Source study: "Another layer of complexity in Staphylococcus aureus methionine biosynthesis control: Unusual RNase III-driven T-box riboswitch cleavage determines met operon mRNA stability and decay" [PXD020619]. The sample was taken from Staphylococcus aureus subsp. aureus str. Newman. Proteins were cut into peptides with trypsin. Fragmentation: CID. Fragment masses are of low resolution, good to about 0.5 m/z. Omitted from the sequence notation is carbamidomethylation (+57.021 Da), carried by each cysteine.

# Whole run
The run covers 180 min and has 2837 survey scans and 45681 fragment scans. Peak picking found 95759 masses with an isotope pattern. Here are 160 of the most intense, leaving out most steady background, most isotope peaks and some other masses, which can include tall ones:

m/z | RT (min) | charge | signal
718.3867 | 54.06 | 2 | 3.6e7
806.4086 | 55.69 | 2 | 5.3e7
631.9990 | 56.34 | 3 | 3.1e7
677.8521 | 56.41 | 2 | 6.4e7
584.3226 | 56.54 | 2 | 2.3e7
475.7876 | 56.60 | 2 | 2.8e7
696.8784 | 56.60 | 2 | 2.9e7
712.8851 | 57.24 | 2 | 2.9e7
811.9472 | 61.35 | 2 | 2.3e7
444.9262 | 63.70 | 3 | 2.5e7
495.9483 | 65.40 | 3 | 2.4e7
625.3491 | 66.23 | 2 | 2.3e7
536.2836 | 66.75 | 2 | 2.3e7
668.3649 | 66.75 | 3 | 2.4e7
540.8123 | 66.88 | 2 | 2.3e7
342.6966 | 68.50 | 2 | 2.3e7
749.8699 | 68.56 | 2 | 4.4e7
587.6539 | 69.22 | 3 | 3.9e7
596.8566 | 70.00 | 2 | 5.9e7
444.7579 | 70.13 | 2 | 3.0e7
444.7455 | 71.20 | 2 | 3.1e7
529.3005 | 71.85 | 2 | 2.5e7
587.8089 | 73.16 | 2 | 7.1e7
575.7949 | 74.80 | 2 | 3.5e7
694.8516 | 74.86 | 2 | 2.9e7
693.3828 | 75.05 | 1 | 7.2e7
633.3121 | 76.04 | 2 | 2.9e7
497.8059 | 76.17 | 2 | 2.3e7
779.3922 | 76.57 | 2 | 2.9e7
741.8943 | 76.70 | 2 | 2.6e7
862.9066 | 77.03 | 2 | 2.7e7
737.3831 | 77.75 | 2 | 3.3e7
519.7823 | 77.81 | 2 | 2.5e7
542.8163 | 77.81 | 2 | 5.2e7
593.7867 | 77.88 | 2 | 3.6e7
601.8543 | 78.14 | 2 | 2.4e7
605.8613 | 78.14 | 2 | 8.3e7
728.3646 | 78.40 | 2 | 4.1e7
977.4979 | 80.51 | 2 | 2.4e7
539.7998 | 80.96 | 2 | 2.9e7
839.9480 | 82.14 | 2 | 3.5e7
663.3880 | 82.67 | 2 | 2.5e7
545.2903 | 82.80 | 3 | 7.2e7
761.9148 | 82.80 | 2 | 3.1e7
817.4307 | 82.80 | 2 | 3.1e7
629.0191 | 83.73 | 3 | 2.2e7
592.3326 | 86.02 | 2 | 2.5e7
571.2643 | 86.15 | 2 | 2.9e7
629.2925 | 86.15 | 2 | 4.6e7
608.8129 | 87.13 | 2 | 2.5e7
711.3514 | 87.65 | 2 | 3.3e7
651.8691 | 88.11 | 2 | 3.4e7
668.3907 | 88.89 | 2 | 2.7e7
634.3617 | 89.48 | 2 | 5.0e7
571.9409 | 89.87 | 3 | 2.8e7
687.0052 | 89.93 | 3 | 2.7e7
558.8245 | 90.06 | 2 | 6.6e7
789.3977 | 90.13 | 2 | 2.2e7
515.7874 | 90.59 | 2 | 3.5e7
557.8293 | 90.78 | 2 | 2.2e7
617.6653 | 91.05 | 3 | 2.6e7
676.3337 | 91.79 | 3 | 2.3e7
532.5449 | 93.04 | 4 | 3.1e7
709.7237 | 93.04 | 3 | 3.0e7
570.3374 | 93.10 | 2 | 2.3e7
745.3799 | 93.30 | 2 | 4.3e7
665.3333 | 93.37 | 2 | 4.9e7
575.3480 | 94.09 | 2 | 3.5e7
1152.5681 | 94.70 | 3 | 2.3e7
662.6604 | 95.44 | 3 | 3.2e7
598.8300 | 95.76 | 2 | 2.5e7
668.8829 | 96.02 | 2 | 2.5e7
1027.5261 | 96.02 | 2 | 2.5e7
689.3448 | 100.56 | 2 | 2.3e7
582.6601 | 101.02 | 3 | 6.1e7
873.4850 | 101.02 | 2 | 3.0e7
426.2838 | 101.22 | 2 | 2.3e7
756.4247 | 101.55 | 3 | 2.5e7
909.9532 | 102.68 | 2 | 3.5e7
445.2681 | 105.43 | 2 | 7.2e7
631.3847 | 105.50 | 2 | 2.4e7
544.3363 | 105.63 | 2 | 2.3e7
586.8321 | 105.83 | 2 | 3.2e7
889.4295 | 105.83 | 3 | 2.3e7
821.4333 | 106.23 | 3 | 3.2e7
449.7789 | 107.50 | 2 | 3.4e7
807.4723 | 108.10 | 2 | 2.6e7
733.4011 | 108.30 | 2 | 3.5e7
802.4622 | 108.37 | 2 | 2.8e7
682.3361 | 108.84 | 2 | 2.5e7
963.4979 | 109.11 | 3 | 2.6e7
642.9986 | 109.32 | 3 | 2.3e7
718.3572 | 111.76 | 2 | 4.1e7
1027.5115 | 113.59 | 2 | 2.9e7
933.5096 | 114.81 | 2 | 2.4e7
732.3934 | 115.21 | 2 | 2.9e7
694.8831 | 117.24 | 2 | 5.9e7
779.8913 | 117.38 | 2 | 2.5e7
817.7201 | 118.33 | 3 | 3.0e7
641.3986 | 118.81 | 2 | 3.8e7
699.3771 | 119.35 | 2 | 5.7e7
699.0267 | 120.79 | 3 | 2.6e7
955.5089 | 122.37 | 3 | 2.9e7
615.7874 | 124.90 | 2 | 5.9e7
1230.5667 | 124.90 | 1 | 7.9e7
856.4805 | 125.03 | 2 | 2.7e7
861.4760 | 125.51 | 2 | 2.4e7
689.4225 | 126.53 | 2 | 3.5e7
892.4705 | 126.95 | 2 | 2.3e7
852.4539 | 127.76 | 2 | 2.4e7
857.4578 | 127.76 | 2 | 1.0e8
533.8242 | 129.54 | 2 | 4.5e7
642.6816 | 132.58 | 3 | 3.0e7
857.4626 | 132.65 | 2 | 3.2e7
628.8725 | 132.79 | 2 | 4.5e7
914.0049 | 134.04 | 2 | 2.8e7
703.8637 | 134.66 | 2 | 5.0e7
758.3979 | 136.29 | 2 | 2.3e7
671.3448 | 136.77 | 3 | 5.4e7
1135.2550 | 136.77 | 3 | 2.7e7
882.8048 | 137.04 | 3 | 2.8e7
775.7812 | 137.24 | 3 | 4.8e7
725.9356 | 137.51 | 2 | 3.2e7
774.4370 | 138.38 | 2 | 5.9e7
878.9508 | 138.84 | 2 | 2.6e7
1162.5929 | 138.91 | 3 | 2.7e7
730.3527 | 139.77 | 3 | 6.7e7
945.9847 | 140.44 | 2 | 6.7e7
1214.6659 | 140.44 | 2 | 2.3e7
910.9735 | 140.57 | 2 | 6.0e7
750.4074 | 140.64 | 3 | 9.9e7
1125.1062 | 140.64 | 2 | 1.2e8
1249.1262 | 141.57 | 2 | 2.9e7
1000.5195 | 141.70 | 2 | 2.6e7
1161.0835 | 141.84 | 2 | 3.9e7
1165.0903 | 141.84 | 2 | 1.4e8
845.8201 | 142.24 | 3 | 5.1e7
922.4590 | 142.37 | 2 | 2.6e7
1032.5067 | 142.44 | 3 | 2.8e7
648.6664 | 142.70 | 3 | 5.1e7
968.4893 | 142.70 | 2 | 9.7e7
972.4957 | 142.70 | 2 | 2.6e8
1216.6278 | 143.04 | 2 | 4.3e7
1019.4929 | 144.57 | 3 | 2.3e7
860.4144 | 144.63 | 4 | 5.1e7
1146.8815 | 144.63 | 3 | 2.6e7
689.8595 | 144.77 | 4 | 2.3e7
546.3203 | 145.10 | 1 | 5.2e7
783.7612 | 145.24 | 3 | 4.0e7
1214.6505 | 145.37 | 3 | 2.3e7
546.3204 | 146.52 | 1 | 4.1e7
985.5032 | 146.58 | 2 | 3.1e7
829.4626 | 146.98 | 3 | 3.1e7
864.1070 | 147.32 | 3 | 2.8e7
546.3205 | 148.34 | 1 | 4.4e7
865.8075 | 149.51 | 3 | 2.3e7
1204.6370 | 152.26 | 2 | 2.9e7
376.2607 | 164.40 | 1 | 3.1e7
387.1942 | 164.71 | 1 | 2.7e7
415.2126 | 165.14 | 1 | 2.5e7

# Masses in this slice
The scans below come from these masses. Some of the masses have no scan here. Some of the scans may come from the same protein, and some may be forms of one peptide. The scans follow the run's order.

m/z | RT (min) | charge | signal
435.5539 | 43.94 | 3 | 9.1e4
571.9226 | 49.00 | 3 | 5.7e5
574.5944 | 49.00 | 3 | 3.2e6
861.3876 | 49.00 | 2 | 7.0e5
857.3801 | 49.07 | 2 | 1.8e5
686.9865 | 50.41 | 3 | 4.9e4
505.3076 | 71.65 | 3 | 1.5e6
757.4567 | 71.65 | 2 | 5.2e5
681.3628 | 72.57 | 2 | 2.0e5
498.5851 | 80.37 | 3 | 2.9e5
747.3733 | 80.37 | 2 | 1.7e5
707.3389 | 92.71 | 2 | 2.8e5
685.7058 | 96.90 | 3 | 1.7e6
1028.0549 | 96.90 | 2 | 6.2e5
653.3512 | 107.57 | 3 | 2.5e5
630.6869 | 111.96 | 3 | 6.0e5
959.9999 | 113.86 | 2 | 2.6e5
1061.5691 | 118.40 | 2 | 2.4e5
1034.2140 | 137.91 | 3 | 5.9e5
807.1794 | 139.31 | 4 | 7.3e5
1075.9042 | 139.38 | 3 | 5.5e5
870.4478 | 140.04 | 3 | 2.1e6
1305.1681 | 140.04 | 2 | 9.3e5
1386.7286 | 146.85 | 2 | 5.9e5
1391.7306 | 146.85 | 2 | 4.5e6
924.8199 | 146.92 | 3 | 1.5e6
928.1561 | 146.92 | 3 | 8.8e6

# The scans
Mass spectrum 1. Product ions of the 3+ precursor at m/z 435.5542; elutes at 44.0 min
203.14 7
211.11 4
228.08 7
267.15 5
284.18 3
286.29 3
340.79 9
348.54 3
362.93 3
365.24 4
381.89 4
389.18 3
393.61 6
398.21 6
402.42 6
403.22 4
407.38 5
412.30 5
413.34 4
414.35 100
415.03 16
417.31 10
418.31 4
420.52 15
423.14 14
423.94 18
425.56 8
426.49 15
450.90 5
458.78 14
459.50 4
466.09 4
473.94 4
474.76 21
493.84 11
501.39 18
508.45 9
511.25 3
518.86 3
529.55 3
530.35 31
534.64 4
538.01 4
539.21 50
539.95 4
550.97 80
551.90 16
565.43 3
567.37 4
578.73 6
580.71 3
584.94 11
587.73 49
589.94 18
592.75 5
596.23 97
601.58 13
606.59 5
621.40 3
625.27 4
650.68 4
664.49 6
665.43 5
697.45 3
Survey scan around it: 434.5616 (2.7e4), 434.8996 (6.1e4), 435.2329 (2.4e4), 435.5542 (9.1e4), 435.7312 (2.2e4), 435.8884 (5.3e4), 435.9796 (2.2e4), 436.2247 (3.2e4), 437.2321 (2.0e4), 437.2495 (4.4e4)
Candidate sequences:
1. LNEWHNINEK[+8.0142] (99%)
Protein: CamS sex pheromone cAM373 (camS, A0A0H3KHJ9)
Peak annotations: y9++ (596.23) | y8++ (539.21) | y7++ (474.76) | b5++ (340.79) | b2 (228.08) | y5 (625.27) | y2 (284.18)

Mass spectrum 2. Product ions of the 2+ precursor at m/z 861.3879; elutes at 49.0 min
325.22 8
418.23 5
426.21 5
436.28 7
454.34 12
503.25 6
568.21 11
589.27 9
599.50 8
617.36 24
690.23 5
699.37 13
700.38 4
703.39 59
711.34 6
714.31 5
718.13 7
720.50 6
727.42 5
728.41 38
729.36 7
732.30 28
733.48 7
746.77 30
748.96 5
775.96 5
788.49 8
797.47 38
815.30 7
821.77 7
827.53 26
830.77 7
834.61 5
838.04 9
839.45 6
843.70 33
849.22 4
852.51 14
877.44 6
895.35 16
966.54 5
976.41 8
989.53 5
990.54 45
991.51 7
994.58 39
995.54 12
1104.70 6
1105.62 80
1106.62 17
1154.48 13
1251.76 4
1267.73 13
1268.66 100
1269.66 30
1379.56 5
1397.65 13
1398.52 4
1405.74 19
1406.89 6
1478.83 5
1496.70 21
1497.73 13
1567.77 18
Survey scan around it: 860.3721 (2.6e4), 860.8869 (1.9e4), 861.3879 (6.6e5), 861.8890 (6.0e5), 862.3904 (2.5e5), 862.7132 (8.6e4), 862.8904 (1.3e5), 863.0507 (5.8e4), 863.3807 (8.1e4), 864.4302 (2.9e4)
Candidate sequences:
1. GATSHYDYVCNEVAK[+8.0142] (99%)
Protein: 6,7-dimethyl-8-ribityllumazine synthase (ribH, A6QHU9)
Peak annotations: y10 (1268.66) | y9 (1105.62) | y11++ (703.39) | y8 (990.54) | b9 (994.58) | y6 (728.41) | y13++ (797.47) | y10 isotope (1269.66) | b7 (732.30) | y7 (827.53) | b6 (617.36) | b13 (1496.70) | y11 (1405.74) | b14 (1567.77) | y9 isotope (1106.62) | b8 (895.35) | prec-H2O++ (852.51) | b12++ (699.37) | b10 (1154.48) | b13 isotope (1497.73) | b12 (1397.65) | b5 or y4 (454.34) | b9 isotope (995.54) | a6 (589.27) | b9-H2O (976.41) | y3 (325.22) | b6-H2O (599.50) | y13-H2O++ (788.49) | y6 isotope (729.36) | b7 isotope (733.48) | y8 isotope (991.51) | b8-H2O (877.44) | y11 isotope (1406.89) | y6-NH3 (711.34) | a5 (426.21) | b7-H2O (714.31) | a9 (966.54) | b13-H2O (1478.83) | b12-H2O (1379.56) | b12 isotope (1398.52)

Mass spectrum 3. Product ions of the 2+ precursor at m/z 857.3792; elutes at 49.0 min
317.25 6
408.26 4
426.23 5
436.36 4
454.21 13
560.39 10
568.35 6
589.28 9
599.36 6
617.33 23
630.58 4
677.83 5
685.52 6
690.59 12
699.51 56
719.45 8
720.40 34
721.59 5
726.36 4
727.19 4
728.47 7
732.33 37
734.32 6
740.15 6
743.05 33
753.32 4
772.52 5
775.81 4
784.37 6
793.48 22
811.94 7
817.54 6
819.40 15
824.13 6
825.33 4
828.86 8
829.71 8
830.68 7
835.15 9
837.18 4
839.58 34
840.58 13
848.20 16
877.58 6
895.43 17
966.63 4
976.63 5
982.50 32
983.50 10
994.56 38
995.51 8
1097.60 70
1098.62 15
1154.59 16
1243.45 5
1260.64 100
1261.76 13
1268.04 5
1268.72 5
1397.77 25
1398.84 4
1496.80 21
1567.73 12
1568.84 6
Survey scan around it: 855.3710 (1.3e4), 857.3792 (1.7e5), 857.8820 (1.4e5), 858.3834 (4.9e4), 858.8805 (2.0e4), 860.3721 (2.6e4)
Against scan 2, the neutral mass is about 8.02 Da lighter. The peaks in common include that scan's b6, b7, b8, b9, b10, b13 and b14. Shifted by that mass: scan 2's y6 to 720.40, y7 to 819.40, y8 to 982.50, y9 to 1097.60, y10 to 1260.64.
Candidate sequences:
1. GATSHYDYVCNEVAK (99%)
Protein: 6,7-dimethyl-8-ribityllumazine synthase (ribH, A6QHU9)
Peak annotations: y10 (1260.64) | y9 (1097.60) | y11++ or b12++ (699.51) | b9 (994.56) | b7 (732.33) | y6 (720.40) | y12++ (743.05) | y8 (982.50) | y11 (1397.77) | b6 (617.33) | y13++ (793.48) | b13 (1496.80) | b8 (895.43) | prec-H2O++ (848.20) | b10 (1154.59) | y7 (819.40) | y9 isotope (1098.62) | y10 isotope (1261.76) | b5 (454.21) | b14 (1567.73) | y11-H2O++ or b12-H2O++ (690.59) | y8 isotope (983.50) | y5 (560.39) | a6 (589.28) | b9 isotope (995.51) | y14++ (828.86) | b6-H2O (599.36) | b9-H2O (976.63) | b11 (1268.72) | y6 isotope (721.59) | a5 (426.23) | b5-H2O (436.36) | y11 isotope (1398.84)

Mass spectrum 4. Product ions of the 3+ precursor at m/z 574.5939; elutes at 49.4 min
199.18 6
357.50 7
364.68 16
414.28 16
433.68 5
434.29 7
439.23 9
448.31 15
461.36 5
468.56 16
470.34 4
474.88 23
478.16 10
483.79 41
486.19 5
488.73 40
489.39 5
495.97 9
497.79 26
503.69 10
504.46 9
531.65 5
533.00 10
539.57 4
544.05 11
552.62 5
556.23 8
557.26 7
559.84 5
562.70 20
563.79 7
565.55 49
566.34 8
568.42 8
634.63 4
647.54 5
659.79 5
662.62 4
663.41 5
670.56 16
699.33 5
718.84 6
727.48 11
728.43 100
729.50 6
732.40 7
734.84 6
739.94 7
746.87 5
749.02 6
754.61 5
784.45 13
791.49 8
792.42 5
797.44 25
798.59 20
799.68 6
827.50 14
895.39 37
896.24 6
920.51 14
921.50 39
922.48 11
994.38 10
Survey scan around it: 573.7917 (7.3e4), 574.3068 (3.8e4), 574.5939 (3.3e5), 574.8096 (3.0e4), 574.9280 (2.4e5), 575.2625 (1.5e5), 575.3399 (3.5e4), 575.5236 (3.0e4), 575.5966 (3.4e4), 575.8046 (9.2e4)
Same neutral mass as scan 2, in a different charge state and at about the same time. Shared peaks include scan 2's b7, b8, b9, b12++, y6, y7 and y13++.
Candidate sequences:
1. GATSHYDYVCNEVAK[+8.0142] (99%)
Protein: 6,7-dimethyl-8-ribityllumazine synthase (ribH, A6QHU9)
Peak annotations: y6 (728.43) | b9-H2O++ (488.73) | b8 (895.39) | b9++ (497.79) | y13++ (797.44) | y7++ (414.28) | y6++ (364.68) | b8++ (448.31) | y7 (827.50) | b14++ (784.45) | b9 (994.38) | b8-H2O++ (439.23) | y8++ (495.97) | y5 (568.42) | b7 (732.40) | b8 isotope (896.24) | b13++ (749.02) | y6 isotope (729.50) | y12++ (746.87) | b12++ (699.33)

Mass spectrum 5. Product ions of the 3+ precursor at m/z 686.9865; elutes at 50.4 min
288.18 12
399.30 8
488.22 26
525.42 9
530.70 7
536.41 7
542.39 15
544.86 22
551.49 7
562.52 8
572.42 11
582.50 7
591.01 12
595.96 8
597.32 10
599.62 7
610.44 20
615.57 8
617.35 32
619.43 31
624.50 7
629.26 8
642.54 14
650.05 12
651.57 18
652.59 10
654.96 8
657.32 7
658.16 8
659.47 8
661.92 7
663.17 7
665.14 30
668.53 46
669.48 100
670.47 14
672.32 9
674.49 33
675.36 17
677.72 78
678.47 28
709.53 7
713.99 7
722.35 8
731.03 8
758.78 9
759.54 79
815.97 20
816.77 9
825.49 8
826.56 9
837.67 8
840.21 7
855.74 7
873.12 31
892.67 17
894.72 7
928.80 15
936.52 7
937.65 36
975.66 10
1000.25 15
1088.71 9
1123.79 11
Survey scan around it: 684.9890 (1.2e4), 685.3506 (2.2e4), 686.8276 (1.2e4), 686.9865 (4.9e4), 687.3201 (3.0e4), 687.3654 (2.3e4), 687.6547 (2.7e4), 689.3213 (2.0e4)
Candidate sequences:
1. ANENLGLNPSHEGETDPEK[+8.0142] (99%)
Protein: CamS sex pheromone cAM373 (camS, A0A0H3KHJ9)
Peak annotations: y14++ (759.54) | y17++ (937.65) | y12++ (674.49) | y11++ (617.35) | y16++ (873.12) | y15++ (815.97) | b5 (542.39) | y5 (597.32) | b8 (826.56) | y9++ (525.42) | y13++ (731.03) | b16++ (840.21)

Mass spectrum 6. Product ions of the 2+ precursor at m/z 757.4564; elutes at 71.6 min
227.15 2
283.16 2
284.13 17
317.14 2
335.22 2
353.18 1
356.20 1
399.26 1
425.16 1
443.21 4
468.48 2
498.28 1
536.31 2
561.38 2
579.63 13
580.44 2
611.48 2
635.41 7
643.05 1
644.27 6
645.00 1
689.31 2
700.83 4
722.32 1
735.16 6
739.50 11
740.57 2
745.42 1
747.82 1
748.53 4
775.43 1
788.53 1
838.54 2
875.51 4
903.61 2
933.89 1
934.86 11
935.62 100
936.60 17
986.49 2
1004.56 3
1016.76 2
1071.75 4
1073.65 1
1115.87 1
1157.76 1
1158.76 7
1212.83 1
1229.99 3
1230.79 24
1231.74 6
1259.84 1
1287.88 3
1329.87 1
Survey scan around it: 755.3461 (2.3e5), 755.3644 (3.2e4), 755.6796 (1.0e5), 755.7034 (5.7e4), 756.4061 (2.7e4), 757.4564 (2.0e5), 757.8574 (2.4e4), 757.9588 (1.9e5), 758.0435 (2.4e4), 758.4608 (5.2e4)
Candidate sequences:
1. LLESK[+8.0142]PVQIVDVR[+10.0083] (99%)
Protein: Uncharacterized protein (NWMN_1650, A0A0H3K8U3)
Peak annotations: y8 (935.62) | b11 (1230.79) | y8 isotope (936.60) | y2 (284.13) | y10++ or b5 (579.63) | y6 (739.50) | y11-H2O++ (635.41) | y10 (1158.76) | b11 isotope (1231.74) | prec-H2O++ (748.53) | a8 (875.51) | b4 (443.21) | y9 (1071.75) | y11 (1287.88) | y7 (838.54) | b5-H2O (561.38) | y5 (611.48) | y6 isotope (740.57) | b8 (903.61) | y3 (399.26) | b12 (1329.87)

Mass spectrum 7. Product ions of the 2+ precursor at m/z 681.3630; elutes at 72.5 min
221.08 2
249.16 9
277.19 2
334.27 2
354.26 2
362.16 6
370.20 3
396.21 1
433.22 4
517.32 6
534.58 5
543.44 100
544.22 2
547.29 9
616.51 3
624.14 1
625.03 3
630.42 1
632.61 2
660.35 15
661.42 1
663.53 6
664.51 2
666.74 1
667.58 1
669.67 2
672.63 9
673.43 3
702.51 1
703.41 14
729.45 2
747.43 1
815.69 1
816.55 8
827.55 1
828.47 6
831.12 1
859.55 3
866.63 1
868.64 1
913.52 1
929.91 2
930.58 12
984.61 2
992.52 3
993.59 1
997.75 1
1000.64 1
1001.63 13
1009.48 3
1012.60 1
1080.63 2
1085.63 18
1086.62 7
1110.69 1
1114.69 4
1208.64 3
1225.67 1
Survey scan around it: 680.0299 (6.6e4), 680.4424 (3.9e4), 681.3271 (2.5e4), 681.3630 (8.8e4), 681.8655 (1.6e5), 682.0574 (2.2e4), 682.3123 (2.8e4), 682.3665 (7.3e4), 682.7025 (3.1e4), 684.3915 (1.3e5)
Candidate sequences:
1. IYPEQTFISQK[+8.0142] (85%)
2. IYPEQTIFSQK[+8.0142] (5%)
Two adjacent residues could be the other way round.
Protein: Aerobactin biosynthesis IucA/IucC family protein (NWMN_2080, A0A0H3K9W0)
Peak annotations for the leading candidate: y9++ (543.44) | y9 (1085.63) | prec-H2O++ (672.63) | a2 (249.16) | y9 isotope (1086.62) | y10++ (625.03) | y3 (370.20) | b8 (992.52) | y7 (859.55) | b2 (277.19) | b8 isotope (993.59)

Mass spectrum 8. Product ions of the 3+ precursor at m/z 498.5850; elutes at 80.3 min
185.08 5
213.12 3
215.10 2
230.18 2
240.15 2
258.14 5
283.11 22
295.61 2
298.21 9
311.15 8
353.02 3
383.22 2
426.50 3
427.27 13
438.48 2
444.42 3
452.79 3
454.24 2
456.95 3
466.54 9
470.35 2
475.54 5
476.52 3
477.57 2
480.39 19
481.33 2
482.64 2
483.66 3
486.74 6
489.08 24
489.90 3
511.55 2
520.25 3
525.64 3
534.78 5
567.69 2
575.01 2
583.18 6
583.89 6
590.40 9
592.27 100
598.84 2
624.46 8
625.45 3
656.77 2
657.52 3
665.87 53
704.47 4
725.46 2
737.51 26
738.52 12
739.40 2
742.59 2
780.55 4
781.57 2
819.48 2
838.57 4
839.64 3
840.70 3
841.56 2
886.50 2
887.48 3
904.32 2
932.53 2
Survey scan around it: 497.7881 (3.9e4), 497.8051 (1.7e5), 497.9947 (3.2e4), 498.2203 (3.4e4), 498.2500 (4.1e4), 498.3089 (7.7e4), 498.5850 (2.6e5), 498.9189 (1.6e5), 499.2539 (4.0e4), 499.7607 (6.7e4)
Candidate sequences:
1. YFDK[+8.0142]IDNYEIR[+10.0083] (99%)
Protein: CamS sex pheromone cAM373 (camS, A0A0H3KHJ9)
Peak annotations: y9++ (592.27) | y10++ (665.87) | a2 (283.11) | y3 (427.27) | y7++ (466.54) | y4 (590.40) | y2 (298.21) | b2 (311.15) | y1 (185.08) | y5 (704.47) | b7++ (452.79) | b9++ (598.84) | y6 (819.48) | y7 (932.53)

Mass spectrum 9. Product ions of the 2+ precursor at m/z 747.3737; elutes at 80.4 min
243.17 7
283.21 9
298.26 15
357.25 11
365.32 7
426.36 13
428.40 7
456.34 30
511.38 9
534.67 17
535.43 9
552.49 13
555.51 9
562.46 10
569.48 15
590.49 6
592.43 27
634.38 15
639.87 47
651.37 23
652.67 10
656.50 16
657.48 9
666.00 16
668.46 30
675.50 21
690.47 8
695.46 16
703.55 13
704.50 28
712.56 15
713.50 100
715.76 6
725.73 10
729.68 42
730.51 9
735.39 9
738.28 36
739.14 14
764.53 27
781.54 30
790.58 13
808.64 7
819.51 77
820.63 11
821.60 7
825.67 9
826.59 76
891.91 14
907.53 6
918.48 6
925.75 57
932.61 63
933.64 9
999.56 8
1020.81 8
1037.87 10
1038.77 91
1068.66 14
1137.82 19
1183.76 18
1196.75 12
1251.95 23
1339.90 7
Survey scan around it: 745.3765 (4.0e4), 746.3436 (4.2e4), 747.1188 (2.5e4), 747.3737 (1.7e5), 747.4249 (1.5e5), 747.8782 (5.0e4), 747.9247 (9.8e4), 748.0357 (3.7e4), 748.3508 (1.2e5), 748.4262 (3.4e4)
Same neutral mass as scan 8, in a different charge state and at about the same time. Recurring here: scan 8's y2, y4, y5, y6, y7, y9++ and y10++.
Candidate sequences:
1. YFDK[+8.0142]IDNYEIR[+10.0083] (99%)
Protein: CamS sex pheromone cAM373 (camS, A0A0H3KHJ9)
Peak annotations: y6 (819.51) | y7 (932.61) | prec-H2O++ (738.28) | y5 (704.50) | y9++ (592.43) | b5 (675.50) | y9 (1183.76) | y10++ (666.00) | y2 (298.26) | y8 (1068.66) | b3 (426.36) | b6 (790.58) | b9 (1196.75) | y6 isotope (820.63) | b4 (562.46) | a2 (283.21) | y7 isotope (933.64) | y4 (590.49)

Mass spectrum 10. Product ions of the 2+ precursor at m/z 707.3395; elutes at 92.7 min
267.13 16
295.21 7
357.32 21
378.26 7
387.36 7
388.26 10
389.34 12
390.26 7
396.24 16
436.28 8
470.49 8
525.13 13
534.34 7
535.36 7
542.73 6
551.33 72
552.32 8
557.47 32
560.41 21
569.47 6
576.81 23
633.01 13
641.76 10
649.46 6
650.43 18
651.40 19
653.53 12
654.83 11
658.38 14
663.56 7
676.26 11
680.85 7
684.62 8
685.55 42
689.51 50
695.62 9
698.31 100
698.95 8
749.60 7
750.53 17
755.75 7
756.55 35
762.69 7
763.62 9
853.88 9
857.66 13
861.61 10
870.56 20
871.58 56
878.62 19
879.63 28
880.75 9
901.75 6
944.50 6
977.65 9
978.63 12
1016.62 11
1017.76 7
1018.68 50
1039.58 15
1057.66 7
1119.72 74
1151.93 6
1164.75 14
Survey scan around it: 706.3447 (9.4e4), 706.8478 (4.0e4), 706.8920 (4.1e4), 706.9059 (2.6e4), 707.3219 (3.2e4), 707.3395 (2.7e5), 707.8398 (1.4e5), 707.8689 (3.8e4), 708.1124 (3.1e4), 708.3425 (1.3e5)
Candidate sequences:
1. MYTFDAQSLTAR[+10.0083] (99%)
Protein: Uncharacterized protein (NWMN_2558, A0A0H3KFD5)
Peak annotations: prec-H2O++ (698.31) | y10 (1119.72) | y8 (871.58) | y9 (1018.68) | y6 (685.55) | y7 (756.55) | y5 (557.47) | y3 (357.32) | y10++ (560.41) | b3 (396.24) | a2 (267.13) | b9-H2O (1039.58) | b5 (658.38) | y4 (470.49) | y8++ (436.28) | b2 (295.21) | b9 (1057.66) | b3-H2O (378.26) | b8 (944.50)

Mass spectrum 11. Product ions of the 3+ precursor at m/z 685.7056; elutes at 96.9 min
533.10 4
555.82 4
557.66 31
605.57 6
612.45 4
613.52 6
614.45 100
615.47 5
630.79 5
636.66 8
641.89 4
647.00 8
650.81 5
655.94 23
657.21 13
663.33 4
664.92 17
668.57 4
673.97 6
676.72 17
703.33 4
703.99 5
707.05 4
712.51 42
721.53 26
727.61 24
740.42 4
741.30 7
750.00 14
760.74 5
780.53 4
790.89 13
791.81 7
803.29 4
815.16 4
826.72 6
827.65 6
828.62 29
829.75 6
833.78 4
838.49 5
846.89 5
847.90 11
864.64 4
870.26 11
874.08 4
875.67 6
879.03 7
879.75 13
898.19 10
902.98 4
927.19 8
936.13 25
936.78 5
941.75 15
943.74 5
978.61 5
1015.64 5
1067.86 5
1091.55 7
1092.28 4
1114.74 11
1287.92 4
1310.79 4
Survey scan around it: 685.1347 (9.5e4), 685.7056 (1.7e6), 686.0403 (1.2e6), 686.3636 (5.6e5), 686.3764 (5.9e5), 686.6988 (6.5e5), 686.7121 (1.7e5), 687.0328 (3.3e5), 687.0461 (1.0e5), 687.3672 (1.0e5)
Candidate sequences:
1. K[+8.0142]LASSGNYDAVITLGCVIR[+10.0083] (99%)
Protein: 6,7-dimethyl-8-ribityllumazine synthase (ribH, A6QHU9)
Peak annotations: y5 (614.45) | b14-H2O++ (712.51) | y4 or b11++ (557.66) | y7 (828.62) | b14++ (721.53) | b18++ (936.13) | y6 (727.61) | b13-H2O++ (655.94) | b13++ (664.92) | y8 (941.75) | b15++ (750.00) | b17++ (879.75) | b11 (1114.74) | b18-H2O++ (927.19) | y7 isotope (829.75) | y5 isotope (615.47) | b10 (1015.64) | b13-H2O (1310.79)

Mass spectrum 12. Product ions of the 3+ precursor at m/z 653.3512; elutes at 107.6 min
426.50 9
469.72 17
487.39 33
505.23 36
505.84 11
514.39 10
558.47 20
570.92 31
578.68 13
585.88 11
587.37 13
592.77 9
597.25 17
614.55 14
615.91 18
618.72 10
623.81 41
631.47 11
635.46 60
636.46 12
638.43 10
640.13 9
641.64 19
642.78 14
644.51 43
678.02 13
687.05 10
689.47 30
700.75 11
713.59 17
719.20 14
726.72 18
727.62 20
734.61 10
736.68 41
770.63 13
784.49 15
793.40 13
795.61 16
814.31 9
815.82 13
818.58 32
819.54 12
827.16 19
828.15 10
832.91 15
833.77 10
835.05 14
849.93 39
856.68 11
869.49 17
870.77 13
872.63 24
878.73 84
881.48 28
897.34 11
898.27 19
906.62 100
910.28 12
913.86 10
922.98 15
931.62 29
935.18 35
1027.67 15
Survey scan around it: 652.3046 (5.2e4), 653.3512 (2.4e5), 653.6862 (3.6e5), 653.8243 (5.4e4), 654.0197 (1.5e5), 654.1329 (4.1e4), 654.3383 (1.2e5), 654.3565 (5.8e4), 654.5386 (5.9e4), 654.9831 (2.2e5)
Candidate sequences:
1. AGNKGAEAAVSAIEMANLLK (99%)
Protein: 6,7-dimethyl-8-ribityllumazine synthase (ribH, A6QHU9)
Peak annotations: b19++ (906.62) | b14++ (635.46) | b16++ (736.68) | b18++ (849.93) | y4 (487.39) | y7 (818.58) | b13++ (570.92) | y6 (689.47) | y8 (931.62) | y5 (558.47) | b10 (869.49) | b12 (1027.67) | b17++ (793.40) | y7 isotope (819.54) | b12++ (514.39)

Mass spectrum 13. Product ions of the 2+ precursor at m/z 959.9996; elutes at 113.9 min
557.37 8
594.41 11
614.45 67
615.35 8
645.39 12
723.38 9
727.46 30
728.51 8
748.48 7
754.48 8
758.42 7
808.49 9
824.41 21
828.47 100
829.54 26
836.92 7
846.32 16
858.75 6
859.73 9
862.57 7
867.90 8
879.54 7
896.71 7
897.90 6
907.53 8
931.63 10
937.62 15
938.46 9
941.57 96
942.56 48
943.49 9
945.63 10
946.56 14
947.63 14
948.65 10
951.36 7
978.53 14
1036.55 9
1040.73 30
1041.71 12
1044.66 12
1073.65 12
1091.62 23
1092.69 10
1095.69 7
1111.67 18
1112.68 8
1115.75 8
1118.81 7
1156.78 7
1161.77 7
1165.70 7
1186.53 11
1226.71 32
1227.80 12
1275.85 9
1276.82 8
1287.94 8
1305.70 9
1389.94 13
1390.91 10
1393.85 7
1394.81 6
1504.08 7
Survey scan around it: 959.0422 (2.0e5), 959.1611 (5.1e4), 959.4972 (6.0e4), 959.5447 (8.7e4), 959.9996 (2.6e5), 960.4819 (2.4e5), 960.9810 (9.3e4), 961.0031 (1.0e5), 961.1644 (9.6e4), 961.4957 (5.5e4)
Against scan 11, the neutral mass is about 136.11 Da lighter. The peaks in common include that scan's y5, y6, y7 and y8. Shifted by that mass: scan 11's b10 to 879.54 (b9 here), b11 to 978.53 (b10 here).
Candidate sequences:
1. LASSGNYDAVITLGCVIR[+10.0083] (99%)
Protein: 6,7-dimethyl-8-ribityllumazine synthase (ribH, A6QHU9)
Peak annotations: y7 (828.47) | y8 (941.57) | y5 (614.45) | y8 isotope (942.56) | y11 (1226.71) | y6 (727.46) | y9 (1040.73) | y7 isotope (829.54) | b11 (1091.62) | y15++ (824.41) | y10 (1111.67) | b10 (978.53) | y12 (1389.94) | y11 isotope (1227.80) | b11-H2O (1073.65) | y9 isotope (1041.71) | y12 isotope (1390.91) | b11 isotope (1092.69) | b13 (1305.70) | b8 (808.49) | y10 isotope (1112.68) | y16++ (867.90) | y4 (557.37) | y5 isotope (615.35) | y6 isotope (728.51) | b9 (879.54)

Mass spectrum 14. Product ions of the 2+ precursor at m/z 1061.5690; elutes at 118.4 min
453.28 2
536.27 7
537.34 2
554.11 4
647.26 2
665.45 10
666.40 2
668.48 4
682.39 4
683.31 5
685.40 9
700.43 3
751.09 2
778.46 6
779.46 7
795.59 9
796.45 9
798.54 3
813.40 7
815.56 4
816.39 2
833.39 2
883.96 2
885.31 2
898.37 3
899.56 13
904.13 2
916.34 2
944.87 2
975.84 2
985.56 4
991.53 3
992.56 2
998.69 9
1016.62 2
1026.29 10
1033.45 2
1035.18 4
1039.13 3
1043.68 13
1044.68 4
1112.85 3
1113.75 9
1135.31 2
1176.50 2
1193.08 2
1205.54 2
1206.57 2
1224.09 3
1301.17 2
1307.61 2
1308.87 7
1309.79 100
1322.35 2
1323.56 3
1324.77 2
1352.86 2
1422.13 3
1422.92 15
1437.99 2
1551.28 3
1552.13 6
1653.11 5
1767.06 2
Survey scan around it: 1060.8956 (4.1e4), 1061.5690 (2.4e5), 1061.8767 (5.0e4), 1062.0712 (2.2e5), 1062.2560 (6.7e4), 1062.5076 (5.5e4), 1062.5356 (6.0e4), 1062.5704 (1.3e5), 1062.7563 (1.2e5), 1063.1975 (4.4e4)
Candidate sequences:
1. QNINTELPVDVTICSGLIK[+8.0142] (99%)
Protein: Ribosomal RNA small subunit methyltransferase E (NWMN_1480, A0A0H3K8T5)
Peak annotations: y12 (1309.79) | y13 (1422.92) | y8 (899.56) | y6 (685.40) | y10 (1113.75) | b7-H2O (795.59) | y9 (998.69) | b7 (813.40) | y14 (1552.13) | b6-NH3 (683.31) | y15 (1653.11) | b6-H2O (682.39) | y6-NH3 (668.48) | b6 (700.43) | y7 (798.54) | b9-H2O (991.53) | b11-NH3 (1206.57) | b4-NH3 (453.28) | y16 (1767.06)

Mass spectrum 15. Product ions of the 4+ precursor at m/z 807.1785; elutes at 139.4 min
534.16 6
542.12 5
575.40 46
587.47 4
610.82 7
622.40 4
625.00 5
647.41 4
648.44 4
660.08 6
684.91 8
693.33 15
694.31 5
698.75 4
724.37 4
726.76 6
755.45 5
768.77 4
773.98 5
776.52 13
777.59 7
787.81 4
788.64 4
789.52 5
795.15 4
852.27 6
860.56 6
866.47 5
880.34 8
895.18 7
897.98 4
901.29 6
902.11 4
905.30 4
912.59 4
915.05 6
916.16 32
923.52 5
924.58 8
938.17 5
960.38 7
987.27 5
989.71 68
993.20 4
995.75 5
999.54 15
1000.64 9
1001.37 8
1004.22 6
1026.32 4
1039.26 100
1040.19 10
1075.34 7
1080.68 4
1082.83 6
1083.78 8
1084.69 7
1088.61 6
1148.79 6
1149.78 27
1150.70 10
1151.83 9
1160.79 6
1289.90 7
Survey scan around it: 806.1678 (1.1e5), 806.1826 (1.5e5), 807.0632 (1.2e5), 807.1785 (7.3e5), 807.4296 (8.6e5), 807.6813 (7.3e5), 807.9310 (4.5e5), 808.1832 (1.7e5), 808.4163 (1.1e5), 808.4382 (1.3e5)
Candidate sequences:
1. DTLIR[+10.0083]HDVNEDNIDVAFVPGAFEIPLVAK[+8.0142] (90%)
Protein: 6,7-dimethyl-8-ribityllumazine synthase (ribH, A6QHU9)
Peak annotations: b18++ (1039.26) | b17++ (989.71) | y11++ (575.40) | b16++ (916.16) | y11 (1149.78) | b18+++ (693.33) | y11 isotope (1150.70) | b15++ (880.34) | y8 (924.58) | y9 (995.75)

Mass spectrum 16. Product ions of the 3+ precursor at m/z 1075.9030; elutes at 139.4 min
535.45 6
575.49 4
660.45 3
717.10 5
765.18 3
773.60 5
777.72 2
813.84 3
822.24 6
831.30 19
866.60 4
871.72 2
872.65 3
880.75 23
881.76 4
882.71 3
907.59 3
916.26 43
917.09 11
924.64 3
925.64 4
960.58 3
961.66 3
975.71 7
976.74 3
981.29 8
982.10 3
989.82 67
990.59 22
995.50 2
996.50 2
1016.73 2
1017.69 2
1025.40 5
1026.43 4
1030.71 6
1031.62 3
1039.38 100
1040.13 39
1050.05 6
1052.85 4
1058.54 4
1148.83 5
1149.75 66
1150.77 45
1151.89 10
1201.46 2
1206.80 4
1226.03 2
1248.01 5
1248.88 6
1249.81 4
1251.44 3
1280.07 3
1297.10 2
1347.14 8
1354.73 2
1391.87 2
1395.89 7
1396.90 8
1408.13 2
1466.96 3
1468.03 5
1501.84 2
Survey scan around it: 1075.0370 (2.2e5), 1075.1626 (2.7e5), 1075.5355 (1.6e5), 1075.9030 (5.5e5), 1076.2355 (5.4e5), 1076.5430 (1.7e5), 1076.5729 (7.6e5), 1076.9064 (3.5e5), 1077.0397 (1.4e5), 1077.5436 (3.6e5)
The same neutral mass as scan 15, at another charge and at about the same time. Shared peaks include scan 15's b15++, b16++, b17++, b18++, y8 and y11.
Candidate sequences:
1. DTLIR[+10.0083]HDVNEDNIDVAFVPGAFEIPLVAK[+8.0142] (99%)
Protein: 6,7-dimethyl-8-ribityllumazine synthase (ribH, A6QHU9)
Peak annotations: b18++ (1039.38) | b17++ (989.82) | y11 (1149.75) | y11 isotope (1150.77) | b16++ (916.26) | b15++ (880.75) | b14++ (831.30) | y13 isotope (1396.90) | y13 (1395.89) | y12 (1248.88) | y5 (535.45) | y12 isotope (1249.81) | y8 (924.64) | b8 (960.58) | y14 (1466.96)

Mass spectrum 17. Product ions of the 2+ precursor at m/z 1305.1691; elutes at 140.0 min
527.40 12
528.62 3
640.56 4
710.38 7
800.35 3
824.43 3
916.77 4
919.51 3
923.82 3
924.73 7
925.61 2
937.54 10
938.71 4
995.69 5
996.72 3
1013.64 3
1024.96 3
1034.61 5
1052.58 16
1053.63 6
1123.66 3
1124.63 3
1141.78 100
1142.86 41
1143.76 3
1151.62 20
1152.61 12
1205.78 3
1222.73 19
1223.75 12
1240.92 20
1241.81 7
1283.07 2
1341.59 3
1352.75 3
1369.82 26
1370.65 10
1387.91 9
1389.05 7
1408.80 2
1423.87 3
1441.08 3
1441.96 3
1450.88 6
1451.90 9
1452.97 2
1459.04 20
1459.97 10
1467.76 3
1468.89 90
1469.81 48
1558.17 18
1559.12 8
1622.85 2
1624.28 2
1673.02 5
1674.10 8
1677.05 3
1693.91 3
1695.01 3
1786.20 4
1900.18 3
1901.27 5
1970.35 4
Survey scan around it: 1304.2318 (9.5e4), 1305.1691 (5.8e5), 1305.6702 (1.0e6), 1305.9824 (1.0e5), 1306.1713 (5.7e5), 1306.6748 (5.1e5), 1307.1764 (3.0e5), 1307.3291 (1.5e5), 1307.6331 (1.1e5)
Candidate sequences:
1. HDVNEDNIDVAFVPGAFEIPLVAK (99%)
Protein: 6,7-dimethyl-8-ribityllumazine synthase (ribH, A6QHU9)
Peak annotations: y11 (1141.78) | b13 (1468.89) | b13 isotope (1469.81) | y11 isotope (1142.86) | b12 (1369.82) | b10 (1151.62) | y14 (1459.04) | y12 (1240.92) | b11 (1222.73) | y15 (1558.17) | b9 (1052.58) | y5 (527.40) | b10 isotope (1152.61) | b11 isotope (1223.75) | y14 isotope (1459.97) | b12 isotope (1370.65) | b8 (937.54) | y13 (1387.91) | b13-NH3 (1451.90) | y15 isotope (1559.12) | b6 (710.38) | y13 isotope (1389.05) | y12 isotope (1241.81) | b9 isotope (1053.63) | b13-H2O (1450.88) | y16 (1673.02) | b9-H2O (1034.61) | y17 (1786.20) | y6 (640.56) | b8 isotope (938.71) | y8 (916.77) | b16 isotope (1695.01) | b16 (1693.91) | a10 (1123.66) | b12-NH3 (1352.75) | y14-NH3 (1441.96) | b7 (824.43) | y14-H2O (1441.08) | b8-H2O (919.51) | y18 (1900.18) | b11-NH3 (1205.78) | b13-NH3 isotope (1452.97) | b15 (1622.85)

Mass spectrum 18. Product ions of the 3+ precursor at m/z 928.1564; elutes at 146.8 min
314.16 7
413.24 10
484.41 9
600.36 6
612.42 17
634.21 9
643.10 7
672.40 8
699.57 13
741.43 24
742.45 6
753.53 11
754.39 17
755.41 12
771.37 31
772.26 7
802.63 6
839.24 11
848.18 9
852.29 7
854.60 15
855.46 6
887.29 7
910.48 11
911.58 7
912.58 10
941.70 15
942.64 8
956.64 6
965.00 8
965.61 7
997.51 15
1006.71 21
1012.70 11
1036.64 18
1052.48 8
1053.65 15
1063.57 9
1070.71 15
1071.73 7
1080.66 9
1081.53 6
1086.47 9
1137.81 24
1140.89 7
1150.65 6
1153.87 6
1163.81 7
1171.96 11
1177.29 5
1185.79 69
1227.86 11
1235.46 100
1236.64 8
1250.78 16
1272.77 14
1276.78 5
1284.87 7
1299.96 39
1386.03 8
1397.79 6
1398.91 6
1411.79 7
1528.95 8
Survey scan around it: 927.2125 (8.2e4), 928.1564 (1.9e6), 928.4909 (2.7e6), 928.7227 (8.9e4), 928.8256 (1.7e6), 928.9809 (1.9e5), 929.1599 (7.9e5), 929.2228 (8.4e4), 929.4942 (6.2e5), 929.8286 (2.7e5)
Candidate sequences:
1. VNDQTNVPVIFGILTTESIEQAVER[+10.0083] (99%)
Protein: 6,7-dimethyl-8-ribityllumazine synthase (ribH, A6QHU9)
Peak annotations: b23++ (1235.46) | b22++ (1185.79) | b24++ (1299.96) | b7 (771.37) | y6 (741.43) | y18++ (1006.71) | y5 (612.42) | b7-NH3 (754.39) | y9-NH3 (1053.65) | y7 (854.60) | y8 (941.70) | y9 (1070.71) | y11 (1272.77) | b13++ (699.57) | b7-H2O (753.53) | b11 or y22++ (1227.86) | b19-H2O++ (1012.70) | y3 (413.24) | b17-H2O++ (912.58) | b20++ (1086.47) | b16-H2O++ (848.18) | b12-H2O++ (634.21) | b10 (1080.66) | y4 (484.41) | b10-NH3 (1063.57) | b18++ (965.00) | b6 (672.40) | y8 isotope (942.64) | y12 (1386.03) | y15++ (852.29) | y9 isotope (1071.73) | b12 (1284.87) | b12++ (643.10) | y2 (314.16) | b7 isotope (772.26) | y21++ (1163.81) | b10 isotope (1081.53) | y7 isotope (855.46) | b13 (1397.79) | y6 isotope (742.45) | b13 isotope (1398.91)

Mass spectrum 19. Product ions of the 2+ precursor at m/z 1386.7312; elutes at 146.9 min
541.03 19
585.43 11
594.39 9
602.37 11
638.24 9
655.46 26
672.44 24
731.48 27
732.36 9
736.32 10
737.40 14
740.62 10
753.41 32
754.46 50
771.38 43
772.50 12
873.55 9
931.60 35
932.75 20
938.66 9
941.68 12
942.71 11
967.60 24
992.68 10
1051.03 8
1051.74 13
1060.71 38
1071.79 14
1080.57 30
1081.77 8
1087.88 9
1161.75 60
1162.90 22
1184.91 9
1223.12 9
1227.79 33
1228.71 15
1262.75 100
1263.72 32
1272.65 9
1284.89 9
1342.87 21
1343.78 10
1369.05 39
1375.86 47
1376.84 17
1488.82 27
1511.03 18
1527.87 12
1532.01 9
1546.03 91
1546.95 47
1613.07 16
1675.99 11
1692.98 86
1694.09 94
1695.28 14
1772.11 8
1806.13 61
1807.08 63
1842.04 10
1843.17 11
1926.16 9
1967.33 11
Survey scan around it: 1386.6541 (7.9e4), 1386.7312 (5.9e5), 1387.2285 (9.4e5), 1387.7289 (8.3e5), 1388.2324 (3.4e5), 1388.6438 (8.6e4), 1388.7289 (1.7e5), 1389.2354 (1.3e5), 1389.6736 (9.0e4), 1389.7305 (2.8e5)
Relative to scan 18, the neutral mass is about 10.00 Da lighter. Recurring here: that scan's b6, b7, b10 and b12. Shifted by that mass: that scan's y5 to 602.37, y6 to 731.48, y8 to 931.60, y9 to 1060.71, y11 to 1262.75.
Candidate sequences:
1. VNDQTNVPVIFGILTTESIEQAVER (99%)
Protein: 6,7-dimethyl-8-ribityllumazine synthase (ribH, A6QHU9)
Peak annotations: y11 (1262.75) | y15 isotope (1694.09) | y14 (1546.03) | y15 (1692.98) | y16 isotope (1807.08) | y16 (1806.13) | y10 (1161.75) | b7-NH3 (754.46) | y14 isotope (1546.95) | y12 (1375.86) | b7 (771.38) | y9 (1060.71) | y8 (931.60) | b11 (1227.79) | y11 isotope (1263.72) | b7-H2O (753.41) | b10 (1080.57) | y13 (1488.82) | y6 (731.48) | b6-NH3 (655.46) | b6 (672.44) | b9 (967.60) | y10 isotope (1162.90) | y8 isotope (932.75) | b14 (1511.03) | y12 isotope (1376.84) | b11 isotope (1228.71) | b7 isotope (772.50) | y14-H2O (1527.87) | y5-NH3 (585.43) | y5 (602.37) | b17 isotope (1843.17) | y15-NH3 (1675.99) | b17 (1842.04) | y18-H2O++ (992.68) | b12 (1284.89) | y6 isotope (732.36) | b10 isotope (1081.77)

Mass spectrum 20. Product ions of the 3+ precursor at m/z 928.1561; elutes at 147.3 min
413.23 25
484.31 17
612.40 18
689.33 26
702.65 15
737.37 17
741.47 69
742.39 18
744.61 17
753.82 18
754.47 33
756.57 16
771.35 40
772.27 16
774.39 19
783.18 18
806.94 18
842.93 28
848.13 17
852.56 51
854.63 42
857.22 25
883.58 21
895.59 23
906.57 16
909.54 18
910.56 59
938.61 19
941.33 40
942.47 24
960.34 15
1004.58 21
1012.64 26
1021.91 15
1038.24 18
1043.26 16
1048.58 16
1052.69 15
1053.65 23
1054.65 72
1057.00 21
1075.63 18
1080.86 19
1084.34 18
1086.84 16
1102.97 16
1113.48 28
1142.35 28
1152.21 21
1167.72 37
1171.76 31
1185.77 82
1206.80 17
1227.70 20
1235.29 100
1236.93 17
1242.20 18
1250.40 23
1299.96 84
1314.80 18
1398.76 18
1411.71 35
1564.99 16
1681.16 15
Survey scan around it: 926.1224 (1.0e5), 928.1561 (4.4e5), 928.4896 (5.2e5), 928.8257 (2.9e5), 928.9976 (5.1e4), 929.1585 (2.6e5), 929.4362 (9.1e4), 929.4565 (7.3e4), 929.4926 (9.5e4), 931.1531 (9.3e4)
Same precursor as scan 18 and at about the same time. The peaks in common include scan 18's b23++, b24++, y3, y4, y5, y6, y7 and y8.
Candidate sequences:
1. VNDQTNVPVIFGILTTESIEQAVER[+10.0083] (90%)
Protein: 6,7-dimethyl-8-ribityllumazine synthase (ribH, A6QHU9)
Peak annotations: b23++ (1235.29) | b24++ (1299.96) | b22++ (1185.77) | y6 (741.47) | y7 (854.63) | b7 (771.35) | y8 (941.33) | b7-NH3 (754.47) | y10 (1171.76) | y20++ (1113.48) | b19-H2O++ (1012.64) | b16++ (857.22) | y3 (413.23) | y8 isotope (942.47) | b11 or y22++ (1227.70) | y5 (612.40) | y6 isotope (742.39) | b15++ (806.94) | y4 (484.31) | b16-H2O++ (848.13) | b7 isotope (772.27) | b19++ (1021.91) | a10 or y9-H2O (1052.69)

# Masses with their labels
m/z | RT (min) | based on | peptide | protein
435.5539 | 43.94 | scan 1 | LNEWHNINEK[+8.0142] | camS
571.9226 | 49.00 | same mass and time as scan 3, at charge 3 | GATSHYDYVCNEVAK | ribH
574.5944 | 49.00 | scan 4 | GATSHYDYVCNEVAK[+8.0142] | ribH
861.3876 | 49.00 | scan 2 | GATSHYDYVCNEVAK[+8.0142] | ribH
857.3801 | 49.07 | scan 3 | GATSHYDYVCNEVAK | ribH
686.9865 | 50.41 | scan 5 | ANENLGLNPSHEGETDPEK[+8.0142] | camS
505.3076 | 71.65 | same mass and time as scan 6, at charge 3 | LLESK[+8.0142]PVQIVDVR[+10.0083] | Uncharacterized protein (A0A0H3K8U3)
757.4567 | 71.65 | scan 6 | LLESK[+8.0142]PVQIVDVR[+10.0083] | Uncharacterized protein (A0A0H3K8U3)
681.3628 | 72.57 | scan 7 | IYPEQTFISQK[+8.0142] | Aerobactin biosynthesis IucA/IucC family protein (A0A0H3K9W0)
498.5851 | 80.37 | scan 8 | YFDK[+8.0142]IDNYEIR[+10.0083] | camS
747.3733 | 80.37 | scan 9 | YFDK[+8.0142]IDNYEIR[+10.0083] | camS
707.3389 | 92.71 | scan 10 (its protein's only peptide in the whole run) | MYTFDAQSLTAR[+10.0083] | Uncharacterized protein (A0A0H3KFD5) (rests on one peptide)
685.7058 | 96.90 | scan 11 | K[+8.0142]LASSGNYDAVITLGCVIR[+10.0083] | ribH
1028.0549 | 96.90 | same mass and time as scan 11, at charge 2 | K[+8.0142]LASSGNYDAVITLGCVIR[+10.0083] | ribH
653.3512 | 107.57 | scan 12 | AGNKGAEAAVSAIEMANLLK | ribH
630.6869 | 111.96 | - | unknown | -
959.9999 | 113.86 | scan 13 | LASSGNYDAVITLGCVIR[+10.0083] | ribH
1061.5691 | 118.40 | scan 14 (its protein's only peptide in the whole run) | QNINTELPVDVTICSGLIK[+8.0142] | Ribosomal RNA small subunit methyltransferase E (A0A0H3K8T5) (rests on one peptide)
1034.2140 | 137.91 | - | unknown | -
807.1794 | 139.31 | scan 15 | DTLIR[+10.0083]HDVNEDNIDVAFVPGAFEIPLVAK[+8.0142] | ribH
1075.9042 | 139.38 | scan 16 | DTLIR[+10.0083]HDVNEDNIDVAFVPGAFEIPLVAK[+8.0142] | ribH
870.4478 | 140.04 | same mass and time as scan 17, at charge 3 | HDVNEDNIDVAFVPGAFEIPLVAK | ribH
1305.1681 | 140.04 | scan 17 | HDVNEDNIDVAFVPGAFEIPLVAK | ribH
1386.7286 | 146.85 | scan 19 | VNDQTNVPVIFGILTTESIEQAVER | ribH
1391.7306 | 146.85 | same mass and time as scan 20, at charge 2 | VNDQTNVPVIFGILTTESIEQAVER[+10.0083] | ribH
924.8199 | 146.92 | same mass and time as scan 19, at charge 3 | VNDQTNVPVIFGILTTESIEQAVER | ribH
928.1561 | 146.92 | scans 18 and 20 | VNDQTNVPVIFGILTTESIEQAVER[+10.0083] | ribH

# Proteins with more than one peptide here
- Scans 1, 5, 8 and 9: 3 peptides of CamS sex pheromone cAM373 (camS, A0A0H3KHJ9). These scans cover residues 138-156, 274-283 and 362-372 of its 399 residues.
- Scans 2, 3, 4, 11, 12, 13, 15, 16, 17, 18, 19 and 20: 7 peptides of 6,7-dimethyl-8-ribityllumazine synthase (ribH, A6QHU9). These scans cover residues 35-97, 102-126 and 131-150 of its 154 residues.